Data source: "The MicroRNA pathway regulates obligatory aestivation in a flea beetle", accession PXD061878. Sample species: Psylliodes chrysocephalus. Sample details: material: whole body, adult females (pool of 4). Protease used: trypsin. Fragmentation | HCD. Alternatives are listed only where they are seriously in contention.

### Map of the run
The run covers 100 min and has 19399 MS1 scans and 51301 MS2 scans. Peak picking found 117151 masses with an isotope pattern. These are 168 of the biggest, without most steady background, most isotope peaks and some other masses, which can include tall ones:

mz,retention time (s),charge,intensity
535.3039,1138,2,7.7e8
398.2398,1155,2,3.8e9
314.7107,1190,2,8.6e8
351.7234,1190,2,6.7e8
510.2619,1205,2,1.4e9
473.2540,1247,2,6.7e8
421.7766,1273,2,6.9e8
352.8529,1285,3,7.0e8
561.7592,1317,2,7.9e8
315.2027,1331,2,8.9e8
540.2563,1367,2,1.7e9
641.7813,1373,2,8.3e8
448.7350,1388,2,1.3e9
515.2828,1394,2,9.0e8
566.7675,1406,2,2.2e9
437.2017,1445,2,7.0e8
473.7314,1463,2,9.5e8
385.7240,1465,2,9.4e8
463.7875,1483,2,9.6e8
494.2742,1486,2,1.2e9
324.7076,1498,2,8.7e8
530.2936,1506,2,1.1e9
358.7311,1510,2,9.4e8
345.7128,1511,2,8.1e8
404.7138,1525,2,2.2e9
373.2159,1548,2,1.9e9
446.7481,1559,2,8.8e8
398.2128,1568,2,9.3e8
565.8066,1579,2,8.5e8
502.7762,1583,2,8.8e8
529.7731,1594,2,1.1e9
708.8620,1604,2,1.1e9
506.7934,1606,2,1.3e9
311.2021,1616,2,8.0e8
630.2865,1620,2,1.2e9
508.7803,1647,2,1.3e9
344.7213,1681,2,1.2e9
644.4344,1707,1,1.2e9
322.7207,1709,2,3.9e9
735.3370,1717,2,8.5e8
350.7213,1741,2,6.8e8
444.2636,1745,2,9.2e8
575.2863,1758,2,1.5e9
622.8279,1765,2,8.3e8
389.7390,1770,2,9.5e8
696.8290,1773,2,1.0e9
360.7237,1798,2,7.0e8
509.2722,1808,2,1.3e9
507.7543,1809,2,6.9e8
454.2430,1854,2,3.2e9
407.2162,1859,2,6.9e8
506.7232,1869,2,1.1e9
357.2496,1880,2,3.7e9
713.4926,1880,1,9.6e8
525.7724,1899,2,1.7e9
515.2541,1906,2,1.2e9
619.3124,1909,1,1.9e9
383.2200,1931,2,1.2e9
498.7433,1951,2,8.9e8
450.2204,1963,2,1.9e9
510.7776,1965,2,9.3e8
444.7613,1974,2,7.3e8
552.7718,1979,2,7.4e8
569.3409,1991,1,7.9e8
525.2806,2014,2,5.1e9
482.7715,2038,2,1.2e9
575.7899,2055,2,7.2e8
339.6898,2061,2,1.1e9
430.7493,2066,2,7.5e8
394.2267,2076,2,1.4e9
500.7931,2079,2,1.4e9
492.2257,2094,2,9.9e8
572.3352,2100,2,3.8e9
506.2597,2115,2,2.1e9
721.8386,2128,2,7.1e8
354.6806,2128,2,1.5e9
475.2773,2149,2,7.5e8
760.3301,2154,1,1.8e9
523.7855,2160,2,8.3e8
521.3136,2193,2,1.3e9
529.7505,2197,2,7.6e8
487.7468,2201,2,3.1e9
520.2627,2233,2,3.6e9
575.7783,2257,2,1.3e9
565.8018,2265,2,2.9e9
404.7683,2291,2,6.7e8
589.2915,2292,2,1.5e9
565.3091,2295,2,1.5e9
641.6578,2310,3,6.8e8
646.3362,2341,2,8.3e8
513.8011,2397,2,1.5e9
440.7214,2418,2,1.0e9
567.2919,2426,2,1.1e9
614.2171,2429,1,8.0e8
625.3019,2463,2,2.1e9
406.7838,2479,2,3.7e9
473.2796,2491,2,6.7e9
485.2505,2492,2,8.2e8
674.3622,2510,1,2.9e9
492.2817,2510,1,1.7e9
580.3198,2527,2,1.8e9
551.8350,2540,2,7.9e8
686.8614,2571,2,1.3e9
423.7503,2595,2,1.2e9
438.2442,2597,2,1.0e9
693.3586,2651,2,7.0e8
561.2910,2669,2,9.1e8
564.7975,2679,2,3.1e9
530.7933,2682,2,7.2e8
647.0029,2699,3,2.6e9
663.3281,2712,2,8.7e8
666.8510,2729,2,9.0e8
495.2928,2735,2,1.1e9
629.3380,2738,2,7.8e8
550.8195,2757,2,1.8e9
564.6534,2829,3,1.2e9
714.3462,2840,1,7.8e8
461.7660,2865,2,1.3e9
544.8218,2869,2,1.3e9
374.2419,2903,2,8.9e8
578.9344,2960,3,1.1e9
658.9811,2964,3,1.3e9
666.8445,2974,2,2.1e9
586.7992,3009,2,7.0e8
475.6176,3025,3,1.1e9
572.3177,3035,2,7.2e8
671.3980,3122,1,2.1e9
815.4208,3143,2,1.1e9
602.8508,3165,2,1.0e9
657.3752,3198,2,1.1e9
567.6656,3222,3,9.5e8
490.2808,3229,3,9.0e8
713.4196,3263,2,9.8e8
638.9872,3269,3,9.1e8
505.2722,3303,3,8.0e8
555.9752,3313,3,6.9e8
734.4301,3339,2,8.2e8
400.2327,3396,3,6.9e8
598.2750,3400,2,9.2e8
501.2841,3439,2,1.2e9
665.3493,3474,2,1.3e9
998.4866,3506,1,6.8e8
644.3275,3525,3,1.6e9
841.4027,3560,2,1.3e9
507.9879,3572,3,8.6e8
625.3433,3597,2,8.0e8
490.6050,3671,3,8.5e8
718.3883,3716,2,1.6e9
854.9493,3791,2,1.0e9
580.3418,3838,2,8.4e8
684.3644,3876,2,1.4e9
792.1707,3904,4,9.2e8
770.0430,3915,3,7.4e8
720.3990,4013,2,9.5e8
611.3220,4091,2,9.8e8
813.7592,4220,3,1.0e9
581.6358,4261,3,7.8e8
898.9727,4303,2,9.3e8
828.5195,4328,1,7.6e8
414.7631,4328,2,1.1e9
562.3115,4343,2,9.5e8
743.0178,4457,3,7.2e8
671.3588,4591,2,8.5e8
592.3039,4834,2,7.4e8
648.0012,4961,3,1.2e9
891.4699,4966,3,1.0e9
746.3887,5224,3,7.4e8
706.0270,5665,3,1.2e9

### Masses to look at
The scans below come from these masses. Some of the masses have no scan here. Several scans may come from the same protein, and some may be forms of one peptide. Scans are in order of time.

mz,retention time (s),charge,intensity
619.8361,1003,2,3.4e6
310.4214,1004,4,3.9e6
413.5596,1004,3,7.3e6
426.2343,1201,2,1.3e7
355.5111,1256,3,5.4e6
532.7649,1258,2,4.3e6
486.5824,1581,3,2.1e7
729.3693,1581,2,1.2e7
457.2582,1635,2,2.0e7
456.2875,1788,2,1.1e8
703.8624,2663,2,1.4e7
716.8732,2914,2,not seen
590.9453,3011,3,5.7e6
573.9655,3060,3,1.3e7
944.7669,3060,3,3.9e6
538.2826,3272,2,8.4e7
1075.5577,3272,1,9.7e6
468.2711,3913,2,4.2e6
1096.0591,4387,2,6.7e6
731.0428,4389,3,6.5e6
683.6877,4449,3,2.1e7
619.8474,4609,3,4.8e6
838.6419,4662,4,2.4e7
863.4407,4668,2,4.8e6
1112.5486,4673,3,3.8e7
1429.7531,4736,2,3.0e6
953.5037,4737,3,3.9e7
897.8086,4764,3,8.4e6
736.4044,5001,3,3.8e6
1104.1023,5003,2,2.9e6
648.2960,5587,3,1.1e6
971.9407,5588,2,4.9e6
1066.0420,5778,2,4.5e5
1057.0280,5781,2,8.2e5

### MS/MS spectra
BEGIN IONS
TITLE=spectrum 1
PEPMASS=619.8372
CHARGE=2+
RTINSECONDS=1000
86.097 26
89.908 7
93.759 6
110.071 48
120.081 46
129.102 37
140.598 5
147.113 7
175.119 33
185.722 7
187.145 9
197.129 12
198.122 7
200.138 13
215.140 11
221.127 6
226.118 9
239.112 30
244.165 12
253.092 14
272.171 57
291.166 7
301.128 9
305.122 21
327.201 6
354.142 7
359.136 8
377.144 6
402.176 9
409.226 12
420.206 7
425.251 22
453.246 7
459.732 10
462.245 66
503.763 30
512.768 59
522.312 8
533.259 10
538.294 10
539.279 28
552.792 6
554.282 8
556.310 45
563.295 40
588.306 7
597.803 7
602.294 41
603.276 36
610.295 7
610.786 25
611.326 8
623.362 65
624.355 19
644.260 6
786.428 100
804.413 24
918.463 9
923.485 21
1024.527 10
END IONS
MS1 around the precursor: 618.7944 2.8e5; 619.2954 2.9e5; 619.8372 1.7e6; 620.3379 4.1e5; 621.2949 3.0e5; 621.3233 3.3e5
Peptide call: ITTHYTIHPR (0.99)
Protein: Electron transfer flavoprotein-ubiquinone oxidoreductase (PSYICH_LOCUS3853, A0A9P0CIP4)
Assigned peaks: 86.097 = Imm-L/I; 110.071 = Imm-H; 175.119 = y_1; 187.145 = a_2; 197.129 = b_2-H2O; 215.140 = b_2; 239.112 = int TH; 272.171 = y_2; 301.128 = int HY; 402.176 = int THY; 409.226 = y_3; 425.251 = a_4; 453.246 = b_4; 462.245 = y_7++; 503.763 = y_8-H2O++; 512.768 = y_8++; 522.312 = y_4; 554.282 = y_9-H2O++; 563.295 = y_9++; 611.326 = parent-NH3++; 623.362 = y_5; 786.428 = y_6; 923.485 = y_7; 1024.527 = y_8

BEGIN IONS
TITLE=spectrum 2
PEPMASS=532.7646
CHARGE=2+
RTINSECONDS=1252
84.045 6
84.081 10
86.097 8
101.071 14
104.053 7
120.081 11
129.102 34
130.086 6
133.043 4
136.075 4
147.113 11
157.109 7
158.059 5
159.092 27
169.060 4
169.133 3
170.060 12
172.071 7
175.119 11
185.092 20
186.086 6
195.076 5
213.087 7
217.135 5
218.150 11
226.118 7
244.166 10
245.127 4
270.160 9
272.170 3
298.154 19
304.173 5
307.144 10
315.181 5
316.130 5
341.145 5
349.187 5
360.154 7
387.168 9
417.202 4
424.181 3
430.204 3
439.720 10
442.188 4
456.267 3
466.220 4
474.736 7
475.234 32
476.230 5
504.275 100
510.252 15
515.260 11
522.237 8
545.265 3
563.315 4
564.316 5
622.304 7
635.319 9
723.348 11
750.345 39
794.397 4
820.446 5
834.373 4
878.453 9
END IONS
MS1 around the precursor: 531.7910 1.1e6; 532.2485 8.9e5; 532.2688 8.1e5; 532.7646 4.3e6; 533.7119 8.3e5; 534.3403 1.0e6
Peptide call: WKDISMER (0.99)
Protein: Electron transfer flavoprotein-ubiquinone oxidoreductase (PSYICH_LOCUS3853, A0A9P0CIP4)
Assigned peaks: 84.045 = Imm-E-H2O; 84.081 = Imm-K-NH3; 86.097 = Imm-L/I; 104.053 = Imm-M; 157.109 = y_1-H2O; 159.092 = Imm-W; 175.119 = y_1; 298.154 = b_2-NH3; 315.181 = b_2; 430.204 = b_3; 439.720 = y_7++; 522.237 = y_4; 635.319 = y_5; 750.345 = y_6; 878.453 = y_7
Another precursor seems to contribute: DPQTFPAC(cam)K (2+, m/z 532.25): 147.113 = y_1; 213.087 = b_2; 307.144 = y_2; 341.145 = b_3; 475.234 = y_4; 622.304 = y_5; 723.348 = y_6

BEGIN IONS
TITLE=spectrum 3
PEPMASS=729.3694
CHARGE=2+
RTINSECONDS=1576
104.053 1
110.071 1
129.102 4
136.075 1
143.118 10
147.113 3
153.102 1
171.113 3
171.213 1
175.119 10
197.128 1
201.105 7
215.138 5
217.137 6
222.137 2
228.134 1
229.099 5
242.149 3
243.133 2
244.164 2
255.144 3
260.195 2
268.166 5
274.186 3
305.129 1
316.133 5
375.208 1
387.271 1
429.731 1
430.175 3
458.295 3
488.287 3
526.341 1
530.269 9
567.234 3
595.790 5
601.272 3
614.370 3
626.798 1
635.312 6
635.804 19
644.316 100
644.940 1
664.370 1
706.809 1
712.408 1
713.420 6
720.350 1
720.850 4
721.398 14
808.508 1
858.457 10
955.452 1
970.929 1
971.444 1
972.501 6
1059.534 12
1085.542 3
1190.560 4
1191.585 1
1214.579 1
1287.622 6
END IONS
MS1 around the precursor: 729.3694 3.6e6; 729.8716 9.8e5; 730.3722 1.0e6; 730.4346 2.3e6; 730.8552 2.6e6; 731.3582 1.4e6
Peptide call: GLPMSNHGNYIVR (0.99)
Protein: Electron transfer flavoprotein-ubiquinone oxidoreductase (PSYICH_LOCUS3853, A0A9P0CIP4)
Assigned peaks: 104.053 = Imm-M; 110.071 = Imm-H; 136.075 = Imm-Y; 143.118 = a_2; 153.102 = b_2-H2O; 171.113 = b_2; 175.119 = y_1; 201.105 = int PM-CO; 229.099 = int PM; 268.166 = b_3; 274.186 = y_2; 316.133 = int PMS; 387.271 = y_3; 429.731 = y_7++; 430.175 = int PMSN; 530.269 = y_9++; 567.234 = int PMSNH; 595.790 = y_10++; 635.312 = y_11-H2O++; 635.804 = y_11-NH3++; 644.316 = y_11++; 720.850 = parent-NH3++; 721.398 = y_6; 858.457 = y_7; 972.501 = y_8; 1059.534 = y_9; 1287.622 = y_11

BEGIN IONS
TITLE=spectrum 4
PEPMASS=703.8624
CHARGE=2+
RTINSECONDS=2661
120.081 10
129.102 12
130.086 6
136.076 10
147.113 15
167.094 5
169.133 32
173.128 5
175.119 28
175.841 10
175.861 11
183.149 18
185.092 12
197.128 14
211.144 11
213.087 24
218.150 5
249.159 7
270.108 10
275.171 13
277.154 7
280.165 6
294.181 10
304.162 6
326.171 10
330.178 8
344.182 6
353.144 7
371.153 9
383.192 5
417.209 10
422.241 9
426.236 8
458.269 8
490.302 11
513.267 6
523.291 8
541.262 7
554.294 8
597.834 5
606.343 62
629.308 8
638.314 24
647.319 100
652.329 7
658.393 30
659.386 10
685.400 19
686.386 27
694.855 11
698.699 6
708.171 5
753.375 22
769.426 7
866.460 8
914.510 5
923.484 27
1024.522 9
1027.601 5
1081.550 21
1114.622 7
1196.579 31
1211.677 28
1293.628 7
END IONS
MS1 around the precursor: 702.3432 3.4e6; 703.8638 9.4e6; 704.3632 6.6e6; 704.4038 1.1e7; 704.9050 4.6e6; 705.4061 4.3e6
Peptide call: LPDGTGLTETFGAK (0.99)
Protein: UBX domain-containing protein 1 (PSYICH_LOCUS1578, A0A9P0CKE5)
Assigned peaks: 120.081 = Imm-F; 129.102 = y_1-H2O; 130.086 = y_1-NH3; 147.113 = y_1; 183.149 = a_2; 185.092 = int PD-CO; 211.144 = b_2; 213.087 = int PD; 218.150 = y_2; 270.108 = int PDG; 275.171 = y_3; 326.171 = b_3; 344.182 = int LTE; 371.153 = int PDGT; 383.192 = b_4; 422.241 = y_4; 513.267 = a_6; 523.291 = y_5; 541.262 = b_6; 638.314 = y_13-H2O++; 647.319 = y_13++; 652.329 = y_6; 694.855 = parent-H2O++; 753.375 = y_7; 866.460 = y_8; 923.484 = y_9; 1024.522 = y_10; 1081.550 = y_11; 1196.579 = y_12; 1293.628 = y_13
Another precursor seems to contribute: PVPSLQQPAPVFK (2+, m/z 704.40): 197.128 = b_2; 294.181 = b_3; 490.302 = y_4; 658.393 = y_6; 914.510 = y_8; 1114.622 = b_11; 1211.677 = y_11

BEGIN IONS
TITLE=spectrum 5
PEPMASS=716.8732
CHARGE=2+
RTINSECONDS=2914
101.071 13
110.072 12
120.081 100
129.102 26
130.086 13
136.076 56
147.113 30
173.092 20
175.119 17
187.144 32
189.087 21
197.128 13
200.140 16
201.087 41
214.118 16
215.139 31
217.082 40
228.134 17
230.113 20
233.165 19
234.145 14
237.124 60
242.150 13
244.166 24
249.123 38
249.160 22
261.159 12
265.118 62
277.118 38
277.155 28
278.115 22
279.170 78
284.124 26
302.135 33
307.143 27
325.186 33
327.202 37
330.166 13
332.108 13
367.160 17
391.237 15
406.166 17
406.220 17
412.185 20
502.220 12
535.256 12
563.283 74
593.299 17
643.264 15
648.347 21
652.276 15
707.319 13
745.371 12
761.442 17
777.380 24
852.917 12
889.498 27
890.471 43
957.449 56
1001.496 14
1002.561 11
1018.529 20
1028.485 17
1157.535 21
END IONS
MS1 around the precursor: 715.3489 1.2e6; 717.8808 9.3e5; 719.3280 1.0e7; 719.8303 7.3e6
Peptide call: AETLQLELEVC(cam)K (0.99)
Protein: Dynactin subunit 1 (PSYICH_LOCUS1120, A0A9P0CD10)
Assigned peaks: 101.071 = Imm-Q; 129.102 = y_1-H2O; 130.086 = y_1-NH3; 147.113 = y_1; 173.092 = a_2; 201.087 = b_2; 284.124 = b_3-H2O; 302.135 = b_3; 307.143 = y_2; 406.220 = y_3; 535.256 = y_4; 648.347 = y_5; 777.380 = y_6; 890.471 = y_7; 1001.496 = y_8-NH3; 1018.529 = y_8

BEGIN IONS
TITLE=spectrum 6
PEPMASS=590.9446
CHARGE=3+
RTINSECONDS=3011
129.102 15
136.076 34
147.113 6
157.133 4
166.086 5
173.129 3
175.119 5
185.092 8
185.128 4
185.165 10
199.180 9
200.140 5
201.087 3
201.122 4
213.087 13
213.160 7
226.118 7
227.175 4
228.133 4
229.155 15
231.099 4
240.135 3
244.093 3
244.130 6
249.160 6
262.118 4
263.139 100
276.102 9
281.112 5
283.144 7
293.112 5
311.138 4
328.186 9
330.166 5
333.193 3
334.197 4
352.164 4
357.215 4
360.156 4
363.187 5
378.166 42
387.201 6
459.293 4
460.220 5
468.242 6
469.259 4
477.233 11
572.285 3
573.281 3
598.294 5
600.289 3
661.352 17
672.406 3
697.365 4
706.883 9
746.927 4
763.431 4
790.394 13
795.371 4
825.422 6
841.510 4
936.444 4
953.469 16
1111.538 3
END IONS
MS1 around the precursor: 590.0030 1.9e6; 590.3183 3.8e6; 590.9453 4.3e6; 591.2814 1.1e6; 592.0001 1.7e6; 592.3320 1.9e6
Peptide call: SGMLAAESAYEALNSEK (0.99)
Protein: Electron transfer flavoprotein-ubiquinone oxidoreductase (PSYICH_LOCUS3853, A0A9P0CIP4)
Assigned peaks: 129.102 = y_1-H2O; 136.076 = Imm-Y; 147.113 = y_1; 276.102 = b_3; 363.187 = y_3; 460.220 = b_5; 477.233 = y_4; 573.281 = y_5-NH3; 661.352 = y_6; 790.394 = y_7; 936.444 = y_8-NH3; 953.469 = y_8; 1111.538 = y_10

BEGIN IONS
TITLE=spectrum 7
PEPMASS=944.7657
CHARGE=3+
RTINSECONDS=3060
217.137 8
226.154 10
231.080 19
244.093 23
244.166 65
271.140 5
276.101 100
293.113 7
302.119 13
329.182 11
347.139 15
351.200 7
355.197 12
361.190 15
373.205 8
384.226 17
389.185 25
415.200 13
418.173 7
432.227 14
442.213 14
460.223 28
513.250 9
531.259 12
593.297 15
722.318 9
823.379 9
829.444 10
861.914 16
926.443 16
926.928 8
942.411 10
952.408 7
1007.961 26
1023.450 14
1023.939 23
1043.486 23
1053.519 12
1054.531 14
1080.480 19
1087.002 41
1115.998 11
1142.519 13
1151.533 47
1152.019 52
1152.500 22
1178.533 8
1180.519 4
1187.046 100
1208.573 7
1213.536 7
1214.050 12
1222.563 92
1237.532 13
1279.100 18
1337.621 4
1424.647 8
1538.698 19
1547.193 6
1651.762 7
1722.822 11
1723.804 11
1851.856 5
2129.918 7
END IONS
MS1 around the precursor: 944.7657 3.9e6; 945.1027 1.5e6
Relative to scan 6, the neutral mass is about 1061.46 Da heavier. Recurring here: that scan's b_3 and b_5. Shifted by that mass: scan 6's y_1 to 1208.573 (y_10 here), y_3 to 1424.647 (y_12 here), y_4 to 1538.698 (y_13 here), y_6 to 1722.822 (y_15 here), y_7 to 1851.856 (y_16 here).
Peptide call: SGMLAAESAYEALNSEKQETEGYEPK (0.99)
Protein: Electron transfer flavoprotein-ubiquinone oxidoreductase (PSYICH_LOCUS3853, A0A9P0CIP4)
Assigned peaks: 226.154 = y_2-H2O; 244.166 = y_2; 276.101 = b_3; 293.113 = int YE; 355.197 = y_3-H2O; 361.190 = a_4; 373.205 = y_3; 389.185 = b_4; 432.227 = a_5; 442.213 = b_5-H2O; 460.223 = b_5; 513.250 = b_6-H2O; 531.259 = b_6; 593.297 = y_5; 823.379 = y_7; 861.914 = y_15++; 926.443 = y_16++; 952.408 = y_8; 1007.961 = y_17++; 1043.486 = y_18++; 1080.480 = y_9; 1087.002 = y_19++; 1142.519 = y_20-H2O++; 1151.533 = y_20++; 1178.533 = y_21-NH3++; 1187.046 = y_21++; 1208.573 = y_10; 1213.536 = y_22-H2O++; 1214.050 = y_22-NH3++; 1222.563 = y_22++; 1279.100 = y_23++; 1337.621 = y_11; 1424.647 = y_12; 1538.698 = y_13; 1651.762 = y_14; 1722.822 = y_15; 1851.856 = y_16

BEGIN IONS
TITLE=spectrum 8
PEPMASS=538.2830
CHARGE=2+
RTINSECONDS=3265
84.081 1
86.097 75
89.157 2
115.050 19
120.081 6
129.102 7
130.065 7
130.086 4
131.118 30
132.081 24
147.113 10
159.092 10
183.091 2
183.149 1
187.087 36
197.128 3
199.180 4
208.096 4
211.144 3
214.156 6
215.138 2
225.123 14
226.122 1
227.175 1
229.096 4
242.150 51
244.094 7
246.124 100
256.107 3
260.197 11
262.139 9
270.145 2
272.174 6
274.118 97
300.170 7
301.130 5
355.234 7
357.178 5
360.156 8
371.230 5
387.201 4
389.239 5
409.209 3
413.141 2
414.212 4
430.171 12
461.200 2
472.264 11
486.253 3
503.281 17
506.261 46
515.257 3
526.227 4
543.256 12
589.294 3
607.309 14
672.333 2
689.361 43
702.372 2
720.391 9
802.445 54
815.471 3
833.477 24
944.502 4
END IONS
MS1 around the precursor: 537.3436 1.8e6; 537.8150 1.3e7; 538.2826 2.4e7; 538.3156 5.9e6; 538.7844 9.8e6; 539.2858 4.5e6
Peptide call: SWIWNELK (0.99)
Protein: Electron transfer flavoprotein-ubiquinone oxidoreductase (PSYICH_LOCUS3853, A0A9P0CIP4)
Assigned peaks: 84.081 = Imm-K-NH3; 86.097 = Imm-L/I; 129.102 = y_1-H2O; 130.086 = y_1-NH3; 147.113 = y_1; 159.092 = Imm-W; 244.094 = int NE; 246.124 = a_2; 256.107 = b_2-H2O; 260.197 = y_2; 272.174 = int WI-CO; 274.118 = b_2; 300.170 = int WI; 301.130 = int WN; 357.178 = int NEL; 371.230 = y_3-H2O; 387.201 = b_3; 389.239 = y_3; 414.212 = int IWN; 430.171 = int WNE; 486.253 = y_4-NH3; 503.281 = y_4; 543.256 = int IWNE; 672.333 = y_5-NH3; 689.361 = y_5; 802.445 = y_6
Another precursor seems to contribute: LQLLTPFDK (2+, m/z 537.81): 242.150 = b_2; 262.139 = y_2; 355.234 = b_3; 409.209 = y_3; 506.261 = y_4; 607.309 = y_5; 720.391 = y_6; 833.477 = y_7

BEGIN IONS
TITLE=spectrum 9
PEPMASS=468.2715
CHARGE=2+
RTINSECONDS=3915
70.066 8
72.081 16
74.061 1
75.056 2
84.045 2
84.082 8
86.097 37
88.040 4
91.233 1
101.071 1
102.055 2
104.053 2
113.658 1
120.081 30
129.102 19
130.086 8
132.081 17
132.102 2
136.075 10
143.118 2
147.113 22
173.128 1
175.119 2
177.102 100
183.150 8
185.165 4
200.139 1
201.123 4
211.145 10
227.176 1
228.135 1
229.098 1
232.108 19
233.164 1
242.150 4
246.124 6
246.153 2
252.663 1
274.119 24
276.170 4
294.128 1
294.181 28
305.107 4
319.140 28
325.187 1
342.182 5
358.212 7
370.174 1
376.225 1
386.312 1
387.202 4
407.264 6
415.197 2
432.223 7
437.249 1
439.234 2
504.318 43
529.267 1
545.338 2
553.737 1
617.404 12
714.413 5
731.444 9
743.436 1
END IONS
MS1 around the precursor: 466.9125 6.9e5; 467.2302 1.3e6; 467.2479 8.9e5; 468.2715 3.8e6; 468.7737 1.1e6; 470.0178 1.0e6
Peptide call: (cam)-FNIPIFK (0.85)
Protein: Electron transfer flavoprotein-ubiquinone oxidoreductase (PSYICH_LOCUS3853, A0A9P0CIP4)
Assigned peaks: 70.066 = Imm-P; 84.082 = Imm-K-NH3; 86.097 = Imm-L/I; 120.081 = Imm-F; 129.102 = y_1-H2O; 130.086 = y_1-NH3; 147.113 = y_1; 177.102 = a_1; 183.150 = int IP-CO; 200.139 = int NI-CO; 211.145 = int IP; 228.135 = int NI; 252.663 = y_4++; 276.170 = y_2-H2O; 294.181 = y_2; 319.140 = b_2; 325.187 = int NIP; 358.212 = int PIF; 407.264 = y_3; 415.197 = b_3-NH3; 432.223 = b_3; 504.318 = y_4; 617.404 = y_5; 714.413 = y_6-NH3; 731.444 = y_6

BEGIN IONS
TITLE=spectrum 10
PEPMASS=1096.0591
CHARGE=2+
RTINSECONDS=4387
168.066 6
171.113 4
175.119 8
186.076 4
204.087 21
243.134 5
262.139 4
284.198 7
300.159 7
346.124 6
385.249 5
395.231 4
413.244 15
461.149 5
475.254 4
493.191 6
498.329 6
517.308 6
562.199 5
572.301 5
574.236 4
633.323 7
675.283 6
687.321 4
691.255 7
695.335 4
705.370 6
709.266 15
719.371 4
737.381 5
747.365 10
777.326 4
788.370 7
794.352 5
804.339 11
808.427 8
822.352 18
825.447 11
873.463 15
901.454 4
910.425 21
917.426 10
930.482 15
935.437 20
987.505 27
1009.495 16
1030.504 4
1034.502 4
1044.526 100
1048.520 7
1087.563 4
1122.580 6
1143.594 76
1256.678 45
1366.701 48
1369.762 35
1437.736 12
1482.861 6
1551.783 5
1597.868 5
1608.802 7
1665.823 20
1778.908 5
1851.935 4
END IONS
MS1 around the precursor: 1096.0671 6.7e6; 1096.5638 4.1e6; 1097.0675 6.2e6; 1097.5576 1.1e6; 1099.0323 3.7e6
Peptide call: FTDETDILIVGGGPAGMSAAIR (0.99)
Protein: Electron transfer flavoprotein-ubiquinone oxidoreductase (PSYICH_LOCUS3853, A0A9P0CIP4)
Assigned peaks: 175.119 = y_1; 346.124 = int TDE; 461.149 = int DETD; 493.191 = b_4; 517.308 = y_5; 572.301 = y_13++; 691.255 = b_6-H2O; 705.370 = y_7; 709.266 = b_6; 794.352 = a_7; 804.339 = b_7-H2O; 822.352 = b_7; 873.463 = y_9; 917.426 = b_8-H2O; 930.482 = y_10; 935.437 = b_8; 987.505 = y_11; 1030.504 = b_9-H2O; 1044.526 = y_12; 1048.520 = b_9; 1143.594 = y_13; 1256.678 = y_14; 1369.762 = y_15; 1597.868 = y_17

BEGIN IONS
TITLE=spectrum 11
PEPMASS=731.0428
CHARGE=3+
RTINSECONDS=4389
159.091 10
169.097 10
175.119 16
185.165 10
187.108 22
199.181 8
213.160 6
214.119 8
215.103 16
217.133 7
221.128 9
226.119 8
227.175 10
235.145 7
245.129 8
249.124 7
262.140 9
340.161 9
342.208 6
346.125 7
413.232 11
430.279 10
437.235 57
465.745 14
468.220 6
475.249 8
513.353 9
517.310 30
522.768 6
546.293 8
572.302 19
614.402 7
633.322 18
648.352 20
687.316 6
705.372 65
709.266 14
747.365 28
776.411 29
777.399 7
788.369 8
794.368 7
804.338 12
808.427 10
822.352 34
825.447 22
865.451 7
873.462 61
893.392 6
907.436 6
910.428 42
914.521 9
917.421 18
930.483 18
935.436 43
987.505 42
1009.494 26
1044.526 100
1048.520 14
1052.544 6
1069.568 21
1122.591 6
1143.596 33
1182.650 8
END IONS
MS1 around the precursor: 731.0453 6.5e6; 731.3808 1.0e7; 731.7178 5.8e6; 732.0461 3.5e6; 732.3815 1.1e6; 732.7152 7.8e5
The same neutral mass as scan 10, at another charge and at about the same time. Shared peaks include scan 10's y_5, y_7, y_9, y_10, y_11, y_12, y_13 and y_13++.
Peptide call: FTDETDILIVGGGPAGMSAAIR (0.99)
Protein: Electron transfer flavoprotein-ubiquinone oxidoreductase (PSYICH_LOCUS3853, A0A9P0CIP4)
Assigned peaks: 169.097 = int PA; 175.119 = y_1; 185.165 = int IV-CO; 199.181 = int IL-CO; 213.160 = int IV; 214.119 = int VGG; 221.128 = a_2; 226.119 = int GPA; 227.175 = int IL; 249.124 = b_2; 346.125 = int TDE; 430.279 = y_4; 437.235 = y_9++; 465.745 = y_10++; 517.310 = y_5; 522.768 = y_12++; 572.302 = y_13++; 648.352 = y_6; 705.372 = y_7; 709.266 = b_6; 776.411 = y_8; 804.338 = b_7-H2O; 822.352 = b_7; 873.462 = y_9; 907.436 = a_8; 917.421 = b_8-H2O; 930.483 = y_10; 935.436 = b_8; 987.505 = y_11; 1044.526 = y_12; 1048.520 = b_9; 1143.596 = y_13

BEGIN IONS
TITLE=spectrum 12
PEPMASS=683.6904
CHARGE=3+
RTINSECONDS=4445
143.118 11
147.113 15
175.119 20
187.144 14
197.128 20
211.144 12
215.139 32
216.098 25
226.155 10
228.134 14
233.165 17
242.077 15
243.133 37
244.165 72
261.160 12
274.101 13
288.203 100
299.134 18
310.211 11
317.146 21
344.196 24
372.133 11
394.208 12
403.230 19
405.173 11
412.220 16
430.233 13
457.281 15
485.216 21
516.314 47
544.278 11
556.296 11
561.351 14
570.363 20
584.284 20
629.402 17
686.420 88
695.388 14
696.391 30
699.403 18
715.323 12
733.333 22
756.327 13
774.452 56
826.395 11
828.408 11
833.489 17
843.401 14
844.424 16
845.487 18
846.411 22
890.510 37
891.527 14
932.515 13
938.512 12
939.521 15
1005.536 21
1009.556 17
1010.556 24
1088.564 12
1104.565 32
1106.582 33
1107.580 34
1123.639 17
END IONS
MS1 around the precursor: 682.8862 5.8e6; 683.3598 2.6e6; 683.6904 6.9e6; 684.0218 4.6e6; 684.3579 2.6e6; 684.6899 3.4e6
Peptide call: LTFPGGC(cam)LVGDSAGFINVPK (0.99)
Protein: Electron transfer flavoprotein-ubiquinone oxidoreductase (PSYICH_LOCUS3853, A0A9P0CIP4)
Assigned peaks: 147.113 = y_1; 187.144 = a_2; 197.128 = b_2-H2O; 215.139 = b_2; 216.098 = int SAG; 226.155 = y_2-H2O; 244.165 = y_2; 274.101 = int DSA; 344.196 = b_3-H2O; 372.133 = int PGGC(cam); 457.281 = y_4; 485.216 = int PGGC(cam)L; 544.278 = y_11-NH3++; 570.363 = y_5; 584.284 = int PGGC(cam)LV; 715.323 = b_7-H2O; 733.333 = b_7; 774.452 = y_7; 828.408 = b_8-H2O; 844.424 = y_17++; 845.487 = y_8; 846.411 = b_8; 932.515 = y_9; 1104.565 = y_11

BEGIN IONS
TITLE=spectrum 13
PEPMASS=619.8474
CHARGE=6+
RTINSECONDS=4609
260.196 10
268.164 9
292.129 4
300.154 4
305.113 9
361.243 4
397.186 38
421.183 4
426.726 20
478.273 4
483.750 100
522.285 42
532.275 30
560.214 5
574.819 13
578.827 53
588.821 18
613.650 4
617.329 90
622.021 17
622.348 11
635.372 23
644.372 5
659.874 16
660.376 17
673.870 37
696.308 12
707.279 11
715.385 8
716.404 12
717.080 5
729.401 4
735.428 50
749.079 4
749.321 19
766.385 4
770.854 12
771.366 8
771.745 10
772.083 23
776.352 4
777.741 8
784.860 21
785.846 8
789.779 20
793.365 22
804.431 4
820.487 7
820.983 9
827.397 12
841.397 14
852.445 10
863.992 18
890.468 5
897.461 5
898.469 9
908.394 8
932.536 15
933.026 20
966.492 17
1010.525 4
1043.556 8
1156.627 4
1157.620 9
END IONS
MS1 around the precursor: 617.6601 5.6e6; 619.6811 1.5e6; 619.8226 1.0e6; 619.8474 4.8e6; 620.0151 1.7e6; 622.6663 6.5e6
Peptide call: NIRPSFHNPLGLYGGLIHSGISIILGGREPWTLK with an M+1 precursor (0.99)
Protein: Electron transfer flavoprotein-ubiquinone oxidoreductase (PSYICH_LOCUS3853, A0A9P0CIP4)
Assigned peaks: 260.196 = y_2; 268.164 = int PLG; 361.243 = y_3; 426.726 = b_7++; 483.750 = b_8++; 522.285 = y_9++; 532.275 = b_9++; 578.827 = y_10++; 588.821 = b_10++; 617.329 = b_11++; 622.021 = y_17+++; 635.372 = y_11++; 644.372 = y_5; 673.870 = b_12++; 715.385 = b_6; 716.404 = y_20+++; 735.428 = y_13++; 777.741 = b_22+++; 789.779 = y_22+++; 820.487 = y_15++; 820.983 = y_15++ isotope; 852.445 = b_7; 863.992 = y_16++; 932.536 = y_17++; 966.492 = b_8; 1043.556 = y_9; 1156.627 = y_10; 1157.620 = b_22-NH3++

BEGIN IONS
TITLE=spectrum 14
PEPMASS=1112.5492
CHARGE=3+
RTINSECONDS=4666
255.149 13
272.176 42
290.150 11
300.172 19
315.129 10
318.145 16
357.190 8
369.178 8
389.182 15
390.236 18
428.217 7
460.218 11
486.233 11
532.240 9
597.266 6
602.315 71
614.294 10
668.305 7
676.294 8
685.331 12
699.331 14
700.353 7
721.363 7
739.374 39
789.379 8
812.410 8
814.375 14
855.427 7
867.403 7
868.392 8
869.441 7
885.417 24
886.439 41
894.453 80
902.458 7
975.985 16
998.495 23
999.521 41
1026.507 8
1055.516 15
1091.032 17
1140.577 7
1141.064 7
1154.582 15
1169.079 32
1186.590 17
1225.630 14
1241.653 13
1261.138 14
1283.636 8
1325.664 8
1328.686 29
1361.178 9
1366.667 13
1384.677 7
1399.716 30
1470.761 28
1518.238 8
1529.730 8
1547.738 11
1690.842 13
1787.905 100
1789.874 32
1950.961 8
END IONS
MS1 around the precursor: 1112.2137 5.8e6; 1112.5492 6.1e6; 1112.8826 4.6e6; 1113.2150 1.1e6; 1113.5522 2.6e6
Peptide call: WLGEQAEALGVETYPGYAASEILFHPDGSVK with an M+1 precursor (0.99)
Protein: Electron transfer flavoprotein-ubiquinone oxidoreductase (PSYICH_LOCUS3853, A0A9P0CIP4)
Assigned peaks: 272.176 = a_2; 300.172 = b_2; 315.129 = int GEQ; 318.145 = int YPG; 357.190 = b_3; 389.182 = int PGYA; 390.236 = y_4; 428.217 = int LGEQ; 460.218 = int PGYAA; 486.233 = b_4; 597.266 = b_5-NH3; 602.315 = y_6; 614.294 = b_5; 668.305 = b_6-NH3; 685.331 = b_6; 721.363 = y_7-H2O; 739.374 = y_7; 814.375 = b_7; 867.403 = b_8-H2O; 868.392 = b_8-NH3; 885.417 = b_8; 886.439 = y_8; 894.453 = y_17++; 975.985 = y_18++; 998.495 = b_9; 999.521 = y_9; 1026.507 = y_19++; 1055.516 = b_10; 1091.032 = y_20++; 1140.577 = y_21++; 1154.582 = b_11; 1169.079 = y_22++; 1225.630 = y_23++; 1241.653 = y_11; 1261.138 = y_24++; 1283.636 = b_12; 1325.664 = y_25++; 1328.686 = y_12; 1361.178 = y_26++; 1366.667 = b_13-H2O; 1384.677 = b_13; 1399.716 = y_13; 1470.761 = y_14; 1518.238 = y_29++; 1529.730 = b_14-H2O; 1547.738 = b_14; 1690.842 = y_16; 1787.905 = y_17; 1950.961 = y_18

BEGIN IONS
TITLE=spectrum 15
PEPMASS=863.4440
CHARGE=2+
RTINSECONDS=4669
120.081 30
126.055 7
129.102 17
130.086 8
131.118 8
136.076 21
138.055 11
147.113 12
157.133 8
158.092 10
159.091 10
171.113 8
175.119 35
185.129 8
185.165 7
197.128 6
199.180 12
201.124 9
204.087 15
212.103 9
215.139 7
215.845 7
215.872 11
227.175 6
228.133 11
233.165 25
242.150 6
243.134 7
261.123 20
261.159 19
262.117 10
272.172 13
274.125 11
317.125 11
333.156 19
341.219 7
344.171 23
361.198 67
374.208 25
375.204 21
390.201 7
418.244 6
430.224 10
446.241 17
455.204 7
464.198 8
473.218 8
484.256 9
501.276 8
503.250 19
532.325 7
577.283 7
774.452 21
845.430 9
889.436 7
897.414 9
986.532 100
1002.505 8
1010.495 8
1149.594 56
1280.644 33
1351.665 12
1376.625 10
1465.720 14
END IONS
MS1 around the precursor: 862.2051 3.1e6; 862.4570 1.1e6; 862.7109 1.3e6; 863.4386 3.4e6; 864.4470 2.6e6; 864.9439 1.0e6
Peptide call: IFNAMYPDLEFLPR (0.90)
Protein: Rab proteins geranylgeranyltransferase component A (PSYICH_LOCUS6870, A0A9P0CMR4)
Assigned peaks: 120.081 = Imm-F; 136.076 = Imm-Y; 158.092 = y_1-NH3; 175.119 = y_1; 215.139 = int LE-CO; 233.165 = a_2; 243.134 = int LE; 261.123 = int YP; 261.159 = b_2; 262.117 = int FN; 272.172 = y_2; 317.125 = int NAM; 333.156 = int FNA; 375.204 = b_3; 390.201 = int LEF; 418.244 = a_4; 446.241 = b_4; 464.198 = int FNAM; 532.325 = y_4; 577.283 = b_5; 774.452 = y_6; 986.532 = y_8; 1149.594 = y_9; 1280.644 = y_10; 1351.665 = y_11; 1465.720 = y_12

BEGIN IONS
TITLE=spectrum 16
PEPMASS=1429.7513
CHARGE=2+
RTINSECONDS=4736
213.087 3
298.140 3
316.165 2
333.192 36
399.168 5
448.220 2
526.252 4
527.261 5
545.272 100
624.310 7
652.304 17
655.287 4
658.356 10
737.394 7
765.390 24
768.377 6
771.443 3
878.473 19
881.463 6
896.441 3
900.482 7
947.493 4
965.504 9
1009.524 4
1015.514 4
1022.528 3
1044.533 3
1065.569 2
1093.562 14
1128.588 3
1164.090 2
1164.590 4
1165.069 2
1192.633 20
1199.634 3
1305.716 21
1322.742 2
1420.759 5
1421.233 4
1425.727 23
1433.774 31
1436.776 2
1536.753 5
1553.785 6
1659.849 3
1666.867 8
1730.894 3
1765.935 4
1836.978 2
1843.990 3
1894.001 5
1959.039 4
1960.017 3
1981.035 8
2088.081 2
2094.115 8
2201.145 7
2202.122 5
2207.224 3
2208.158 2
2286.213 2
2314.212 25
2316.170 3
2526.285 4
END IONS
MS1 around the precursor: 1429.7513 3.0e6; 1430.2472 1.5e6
Peptide call: ASEIGGHILSGAVIQPEALDELIPDWK (0.99)
Protein: Electron transfer flavoprotein-ubiquinone oxidoreductase (PSYICH_LOCUS3853, A0A9P0CIP4)
Assigned peaks: 213.087 = int PD; 298.140 = int PEA; 316.165 = y_2-NH3; 333.192 = y_2; 399.168 = int PDW; 448.220 = y_3; 526.252 = int PEALD; 527.261 = y_4-H2O; 545.272 = y_4; 624.310 = a_7; 652.304 = b_7; 658.356 = y_5; 737.394 = a_8; 765.390 = b_8; 771.443 = y_6; 878.473 = b_9; 900.482 = y_7; 947.493 = y_17++; 965.504 = b_10; 1015.514 = y_8; 1022.528 = b_11; 1044.533 = b_21++; 1065.569 = a_12; 1093.562 = b_12; 1128.588 = y_9; 1192.633 = b_13; 1199.634 = y_10; 1305.716 = b_14; 1421.233 = parent-NH3++; 1425.727 = y_12; 1433.774 = b_15; 1536.753 = y_13-NH3; 1553.785 = y_13; 1666.867 = y_14; 1730.894 = b_18; 1765.935 = y_15; 1836.978 = y_16; 1843.990 = b_19; 1894.001 = y_17; 1981.035 = y_18; 2094.115 = y_19; 2201.145 = b_22; 2314.212 = b_23

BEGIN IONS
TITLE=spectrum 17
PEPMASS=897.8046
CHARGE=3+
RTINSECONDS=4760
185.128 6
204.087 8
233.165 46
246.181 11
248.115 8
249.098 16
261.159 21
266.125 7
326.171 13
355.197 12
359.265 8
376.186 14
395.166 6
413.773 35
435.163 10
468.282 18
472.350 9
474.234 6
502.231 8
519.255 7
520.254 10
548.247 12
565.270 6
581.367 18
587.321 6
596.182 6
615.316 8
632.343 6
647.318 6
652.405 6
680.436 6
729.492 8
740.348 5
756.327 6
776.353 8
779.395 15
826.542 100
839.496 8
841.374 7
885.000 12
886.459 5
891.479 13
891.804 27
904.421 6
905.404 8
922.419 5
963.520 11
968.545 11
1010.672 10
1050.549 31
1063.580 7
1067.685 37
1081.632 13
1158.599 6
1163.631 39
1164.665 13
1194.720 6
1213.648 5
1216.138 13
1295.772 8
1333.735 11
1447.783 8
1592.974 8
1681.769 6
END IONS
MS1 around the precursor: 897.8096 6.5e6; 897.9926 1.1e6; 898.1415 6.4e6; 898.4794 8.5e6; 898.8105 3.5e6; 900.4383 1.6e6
Peptide call: IFDSDDYDKPLDSLGLAPSAVLIVK (0.90)
Protein: UBX domain-containing protein 1 (PSYICH_LOCUS1578, A0A9P0CKE5)
Assigned peaks: 185.128 = int LA; 233.165 = a_2; 246.181 = y_2; 261.159 = b_2; 326.171 = int PLD; 355.197 = int PSAV; 359.265 = y_3; 376.186 = b_3; 413.773 = y_8++; 468.282 = int PSAVL; 472.350 = y_4; 581.367 = int PSAVLI; 729.492 = y_7; 756.327 = b_13++; 826.542 = y_8; 841.374 = b_15++; 891.804 = parent-H2O+++; 1010.672 = y_10; 1067.685 = y_11; 1158.599 = y_22++; 1216.138 = y_23++; 1592.974 = y_16; 1681.769 = b_15

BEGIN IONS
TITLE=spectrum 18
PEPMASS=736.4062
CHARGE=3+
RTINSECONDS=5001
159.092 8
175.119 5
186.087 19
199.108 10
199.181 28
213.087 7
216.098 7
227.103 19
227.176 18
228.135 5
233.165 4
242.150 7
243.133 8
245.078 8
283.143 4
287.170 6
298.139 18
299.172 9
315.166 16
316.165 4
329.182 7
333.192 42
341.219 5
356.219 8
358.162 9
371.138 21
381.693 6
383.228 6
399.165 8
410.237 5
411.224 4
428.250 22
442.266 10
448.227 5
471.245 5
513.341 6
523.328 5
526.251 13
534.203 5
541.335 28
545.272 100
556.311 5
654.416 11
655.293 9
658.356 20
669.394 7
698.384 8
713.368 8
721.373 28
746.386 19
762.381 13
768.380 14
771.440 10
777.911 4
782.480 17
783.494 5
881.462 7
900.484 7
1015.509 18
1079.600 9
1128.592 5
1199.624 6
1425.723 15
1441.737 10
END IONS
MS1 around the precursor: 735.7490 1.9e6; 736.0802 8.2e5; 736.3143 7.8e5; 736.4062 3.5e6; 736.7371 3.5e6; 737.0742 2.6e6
Against scan 16, the neutral mass is about 651.29 Da lighter. Recurring here: scan 16's y_4, y_5, y_6, y_7, y_8, y_9, y_10 and y_12. Shifted by that mass: scan 16's b_9 to 227.176 (b_2 here), b_12 to 442.266 (b_5 here), b_13 to 541.335 (b_6 here), b_14 to 654.416 (b_7 here), b_15 to 782.480 (b_8 here).
Peptide call: ILSGAVIQPEALDELIPDWK (0.99)
Protein: Electron transfer flavoprotein-ubiquinone oxidoreductase (PSYICH_LOCUS3853, A0A9P0CIP4)
Assigned peaks: 159.092 = Imm-W; 199.108 = int PE-CO; 199.181 = a_2; 213.087 = int PD; 216.098 = y_3-NH3++; 227.103 = int PE; 227.176 = b_2; 228.135 = int GAV; 242.150 = int IQ; 243.133 = int EL; 245.078 = int DE; 298.139 = int PEA; 315.166 = int SGAV; 316.165 = y_2-NH3; 329.182 = int LSGA; 333.192 = y_2; 341.219 = int VIQ; 356.219 = int ELI; 358.162 = int LDE; 399.165 = int PDW; 411.224 = int PEAL; 442.266 = b_5; 471.245 = int LDEL; 513.341 = a_6; 523.328 = b_6-H2O; 526.251 = int PEALD; 541.335 = b_6; 545.272 = y_4; 654.416 = b_7; 655.293 = int PEALDE; 658.356 = y_5; 713.368 = y_12++; 771.440 = y_6; 782.480 = b_8; 900.484 = y_7; 1015.509 = y_8; 1079.600 = b_11; 1128.592 = y_9; 1199.624 = y_10; 1425.723 = y_12

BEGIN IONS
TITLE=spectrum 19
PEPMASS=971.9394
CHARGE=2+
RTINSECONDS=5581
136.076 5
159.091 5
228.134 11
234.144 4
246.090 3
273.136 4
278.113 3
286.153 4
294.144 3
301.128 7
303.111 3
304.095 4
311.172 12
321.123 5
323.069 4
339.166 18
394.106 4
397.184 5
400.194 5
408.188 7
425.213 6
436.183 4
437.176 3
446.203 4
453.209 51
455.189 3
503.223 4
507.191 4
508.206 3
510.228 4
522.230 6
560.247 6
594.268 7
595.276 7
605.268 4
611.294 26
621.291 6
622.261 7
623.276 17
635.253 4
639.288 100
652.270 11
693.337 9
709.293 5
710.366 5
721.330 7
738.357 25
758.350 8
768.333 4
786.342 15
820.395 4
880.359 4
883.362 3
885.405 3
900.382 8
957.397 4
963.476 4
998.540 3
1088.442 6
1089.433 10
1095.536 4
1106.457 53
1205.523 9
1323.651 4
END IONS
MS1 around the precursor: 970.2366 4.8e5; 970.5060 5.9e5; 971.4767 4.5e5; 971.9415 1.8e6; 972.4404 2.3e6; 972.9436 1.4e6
Peptide call: (pyro)-QNINWVVPEGGGGPAYNGM (0.99)
Protein: Electron transfer flavoprotein-ubiquinone oxidoreductase (PSYICH_LOCUS3853, A0A9P0CIP4)
Assigned peaks: 136.076 = Imm-Y; 159.091 = Imm-W; 228.134 = int NI; 273.136 = int NW-CO; 278.113 = int YN; 286.153 = int WV; 301.128 = int NW; 303.111 = y_3-H2O; 304.095 = y_3-NH3; 311.172 = a_3; 321.123 = y_3; 339.166 = b_3; 425.213 = a_4; 436.183 = b_4-NH3; 446.203 = int PAYN; 453.209 = b_4; 455.189 = int PEGGGG; 503.223 = int PAYNG; 611.294 = a_5; 622.261 = b_5-NH3; 635.253 = y_6-NH3; 639.288 = b_5; 652.270 = y_6; 709.293 = y_7; 710.366 = a_6; 721.330 = b_6-NH3; 738.357 = b_6; 820.395 = b_7-NH3; 880.359 = y_10; 1088.442 = y_12-H2O; 1089.433 = y_12-NH3; 1106.457 = y_12; 1205.523 = y_13

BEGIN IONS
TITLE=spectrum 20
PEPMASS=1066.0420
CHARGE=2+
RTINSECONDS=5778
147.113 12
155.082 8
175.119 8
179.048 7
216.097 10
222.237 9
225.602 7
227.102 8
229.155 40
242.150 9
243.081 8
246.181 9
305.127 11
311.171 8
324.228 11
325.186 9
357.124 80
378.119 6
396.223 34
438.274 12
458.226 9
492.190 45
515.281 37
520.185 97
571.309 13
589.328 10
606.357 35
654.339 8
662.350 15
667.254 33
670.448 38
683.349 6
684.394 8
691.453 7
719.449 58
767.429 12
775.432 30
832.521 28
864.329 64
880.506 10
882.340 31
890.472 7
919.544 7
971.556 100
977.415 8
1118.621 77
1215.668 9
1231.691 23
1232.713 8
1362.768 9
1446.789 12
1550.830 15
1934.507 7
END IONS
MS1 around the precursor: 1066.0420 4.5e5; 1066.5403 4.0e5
Peptide call: C(cam)VNYFNTLFPVLFGPDVK with an M+1 precursor (0.99)
Protein: Dynactin subunit 1 (PSYICH_LOCUS1120, A0A9P0CD10)
Assigned peaks: 147.113 = y_1; 155.082 = int GP; 216.097 = int NT; 229.155 = y_2-NH3; 246.181 = y_2; 357.124 = b_3-NH3; 515.281 = y_5; 520.185 = b_4-NH3; 662.350 = y_6; 667.254 = b_5-NH3; 775.432 = y_7; 882.340 = b_7-NH3; 971.556 = y_9; 1118.621 = y_10; 1446.789 = y_13

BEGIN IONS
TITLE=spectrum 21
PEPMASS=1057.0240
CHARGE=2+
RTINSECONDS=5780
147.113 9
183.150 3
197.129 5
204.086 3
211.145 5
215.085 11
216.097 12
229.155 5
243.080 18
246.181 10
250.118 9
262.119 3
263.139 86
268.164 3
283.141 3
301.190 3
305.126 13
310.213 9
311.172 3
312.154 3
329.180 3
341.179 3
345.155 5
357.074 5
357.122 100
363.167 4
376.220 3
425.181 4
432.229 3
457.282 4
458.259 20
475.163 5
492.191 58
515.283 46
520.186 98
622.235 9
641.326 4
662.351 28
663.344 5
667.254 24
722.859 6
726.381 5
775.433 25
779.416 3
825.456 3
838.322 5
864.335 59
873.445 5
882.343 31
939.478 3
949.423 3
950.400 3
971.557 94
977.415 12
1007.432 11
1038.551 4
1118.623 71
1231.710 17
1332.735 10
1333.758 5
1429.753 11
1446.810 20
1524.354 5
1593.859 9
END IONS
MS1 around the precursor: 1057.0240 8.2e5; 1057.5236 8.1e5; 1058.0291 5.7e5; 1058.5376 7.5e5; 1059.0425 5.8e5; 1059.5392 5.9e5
Peptide call: C(pyrocam)VNYFNTLFPVLFGPDVK (0.75)
Protein: Dynactin subunit 1 (PSYICH_LOCUS1120, A0A9P0CD10), if the peptide is right
Assigned peaks: 147.113 = y_1; 197.129 = int PV; 215.085 = a_2; 216.097 = int NT; 229.155 = y_2-NH3; 243.080 = b_2; 246.181 = y_2; 262.119 = int FN; 310.213 = int PVL; 311.172 = int NTL-H2O; 312.154 = int PDV; 329.180 = int NTL; 345.155 = int FNT-H2O; 357.122 = b_3; 363.167 = int FNT; 425.181 = int NYF; 457.282 = int LFPV; 458.259 = y_4; 492.191 = a_4; 515.283 = y_5; 520.186 = b_4; 662.351 = y_6; 667.254 = b_5; 775.433 = y_7; 864.335 = b_7-H2O; 882.343 = b_7; 971.557 = y_9; 977.415 = b_8-H2O; 1118.623 = y_10; 1231.710 = y_11; 1446.810 = y_13; 1593.859 = y_14

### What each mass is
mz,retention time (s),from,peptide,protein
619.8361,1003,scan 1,ITTHYTIHPR,Electron transfer flavoprotein-ubiquinone oxidoreductase (A0A9P0CIP4)
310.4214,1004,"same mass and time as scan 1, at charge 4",ITTHYTIHPR,Electron transfer flavoprotein-ubiquinone oxidoreductase (A0A9P0CIP4)
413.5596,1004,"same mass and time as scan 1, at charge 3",ITTHYTIHPR,Electron transfer flavoprotein-ubiquinone oxidoreductase (A0A9P0CIP4)
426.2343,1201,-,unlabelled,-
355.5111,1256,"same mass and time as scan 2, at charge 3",WKDISMER,Electron transfer flavoprotein-ubiquinone oxidoreductase (A0A9P0CIP4)
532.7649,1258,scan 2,WKDISMER,Electron transfer flavoprotein-ubiquinone oxidoreductase (A0A9P0CIP4)
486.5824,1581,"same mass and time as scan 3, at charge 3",GLPMSNHGNYIVR,Electron transfer flavoprotein-ubiquinone oxidoreductase (A0A9P0CIP4)
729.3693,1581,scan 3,GLPMSNHGNYIVR,Electron transfer flavoprotein-ubiquinone oxidoreductase (A0A9P0CIP4)
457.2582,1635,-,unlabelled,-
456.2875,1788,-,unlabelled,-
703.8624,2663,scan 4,LPDGTGLTETFGAK,UBX domain-containing protein 1 (A0A9P0CKE5)
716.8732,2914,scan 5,AETLQLELEVC(cam)K,Dynactin subunit 1 (A0A9P0CD10)
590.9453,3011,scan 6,SGMLAAESAYEALNSEK,Electron transfer flavoprotein-ubiquinone oxidoreductase (A0A9P0CIP4)
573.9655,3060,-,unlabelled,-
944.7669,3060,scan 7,SGMLAAESAYEALNSEKQETEGYEPK,Electron transfer flavoprotein-ubiquinone oxidoreductase (A0A9P0CIP4)
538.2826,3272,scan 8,SWIWNELK,Electron transfer flavoprotein-ubiquinone oxidoreductase (A0A9P0CIP4)
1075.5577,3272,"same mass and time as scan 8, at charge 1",SWIWNELK,Electron transfer flavoprotein-ubiquinone oxidoreductase (A0A9P0CIP4)
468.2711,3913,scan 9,(cam)-FNIPIFK,Electron transfer flavoprotein-ubiquinone oxidoreductase (A0A9P0CIP4)
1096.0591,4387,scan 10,FTDETDILIVGGGPAGMSAAIR,Electron transfer flavoprotein-ubiquinone oxidoreductase (A0A9P0CIP4)
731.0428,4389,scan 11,FTDETDILIVGGGPAGMSAAIR,Electron transfer flavoprotein-ubiquinone oxidoreductase (A0A9P0CIP4)
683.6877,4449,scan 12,LTFPGGC(cam)LVGDSAGFINVPK,Electron transfer flavoprotein-ubiquinone oxidoreductase (A0A9P0CIP4)
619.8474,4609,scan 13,NIRPSFHNPLGLYGGLIHSGISIILGGREPWTLK with an M+1 precursor,Electron transfer flavoprotein-ubiquinone oxidoreductase (A0A9P0CIP4)
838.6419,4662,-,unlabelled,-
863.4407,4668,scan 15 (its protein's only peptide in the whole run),IFNAMYPDLEFLPR,Rab proteins geranylgeranyltransferase component A (A0A9P0CMR4) (rests on one peptide)
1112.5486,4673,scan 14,WLGEQAEALGVETYPGYAASEILFHPDGSVK with an M+1 precursor,Electron transfer flavoprotein-ubiquinone oxidoreductase (A0A9P0CIP4)
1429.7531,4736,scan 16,ASEIGGHILSGAVIQPEALDELIPDWK,Electron transfer flavoprotein-ubiquinone oxidoreductase (A0A9P0CIP4)
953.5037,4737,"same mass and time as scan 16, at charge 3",ASEIGGHILSGAVIQPEALDELIPDWK,Electron transfer flavoprotein-ubiquinone oxidoreductase (A0A9P0CIP4)
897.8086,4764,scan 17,IFDSDDYDKPLDSLGLAPSAVLIVK,UBX domain-containing protein 1 (A0A9P0CKE5)
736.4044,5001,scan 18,ILSGAVIQPEALDELIPDWK,Electron transfer flavoprotein-ubiquinone oxidoreductase (A0A9P0CIP4)
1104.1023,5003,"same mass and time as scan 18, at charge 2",ILSGAVIQPEALDELIPDWK,Electron transfer flavoprotein-ubiquinone oxidoreductase (A0A9P0CIP4)
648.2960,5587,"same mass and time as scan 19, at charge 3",(pyro)-QNINWVVPEGGGGPAYNGM,Electron transfer flavoprotein-ubiquinone oxidoreductase (A0A9P0CIP4)
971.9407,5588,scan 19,(pyro)-QNINWVVPEGGGGPAYNGM,Electron transfer flavoprotein-ubiquinone oxidoreductase (A0A9P0CIP4)
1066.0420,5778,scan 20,C(cam)VNYFNTLFPVLFGPDVK with an M+1 precursor,Dynactin subunit 1 (A0A9P0CD10)
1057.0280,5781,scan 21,C(pyrocam)VNYFNTLFPVLFGPDVK (uncertain),"Dynactin subunit 1 (A0A9P0CD10), if the peptide is right"

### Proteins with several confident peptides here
- Scans 1, 2, 3, 6, 7, 8, 9, 10, 11, 12, 13, 14, 16, 18 and 19: 14 peptides of Electron transfer flavoprotein-ubiquinone oxidoreductase (PSYICH_LOCUS3853, A0A9P0CIP4). These scans cover residues 25-34, 40-69, 89-115, 139-158, 165-195, 360-379, 389-414, 423-430, 434-467 and 579-597 of its 597 residues.
- Scans 4 and 17: 2 peptides of UBX domain-containing protein 1 (PSYICH_LOCUS1578, A0A9P0CKE5). These scans cover residues 261-274 and 305-329 of its 331 residues.
- Scans 5 and 20: 2 peptides of Dynactin subunit 1 (PSYICH_LOCUS1120, A0A9P0CD10). These scans cover residues 329-340 and 739-756 of its 1280 residues. Scan 21 may belong here too.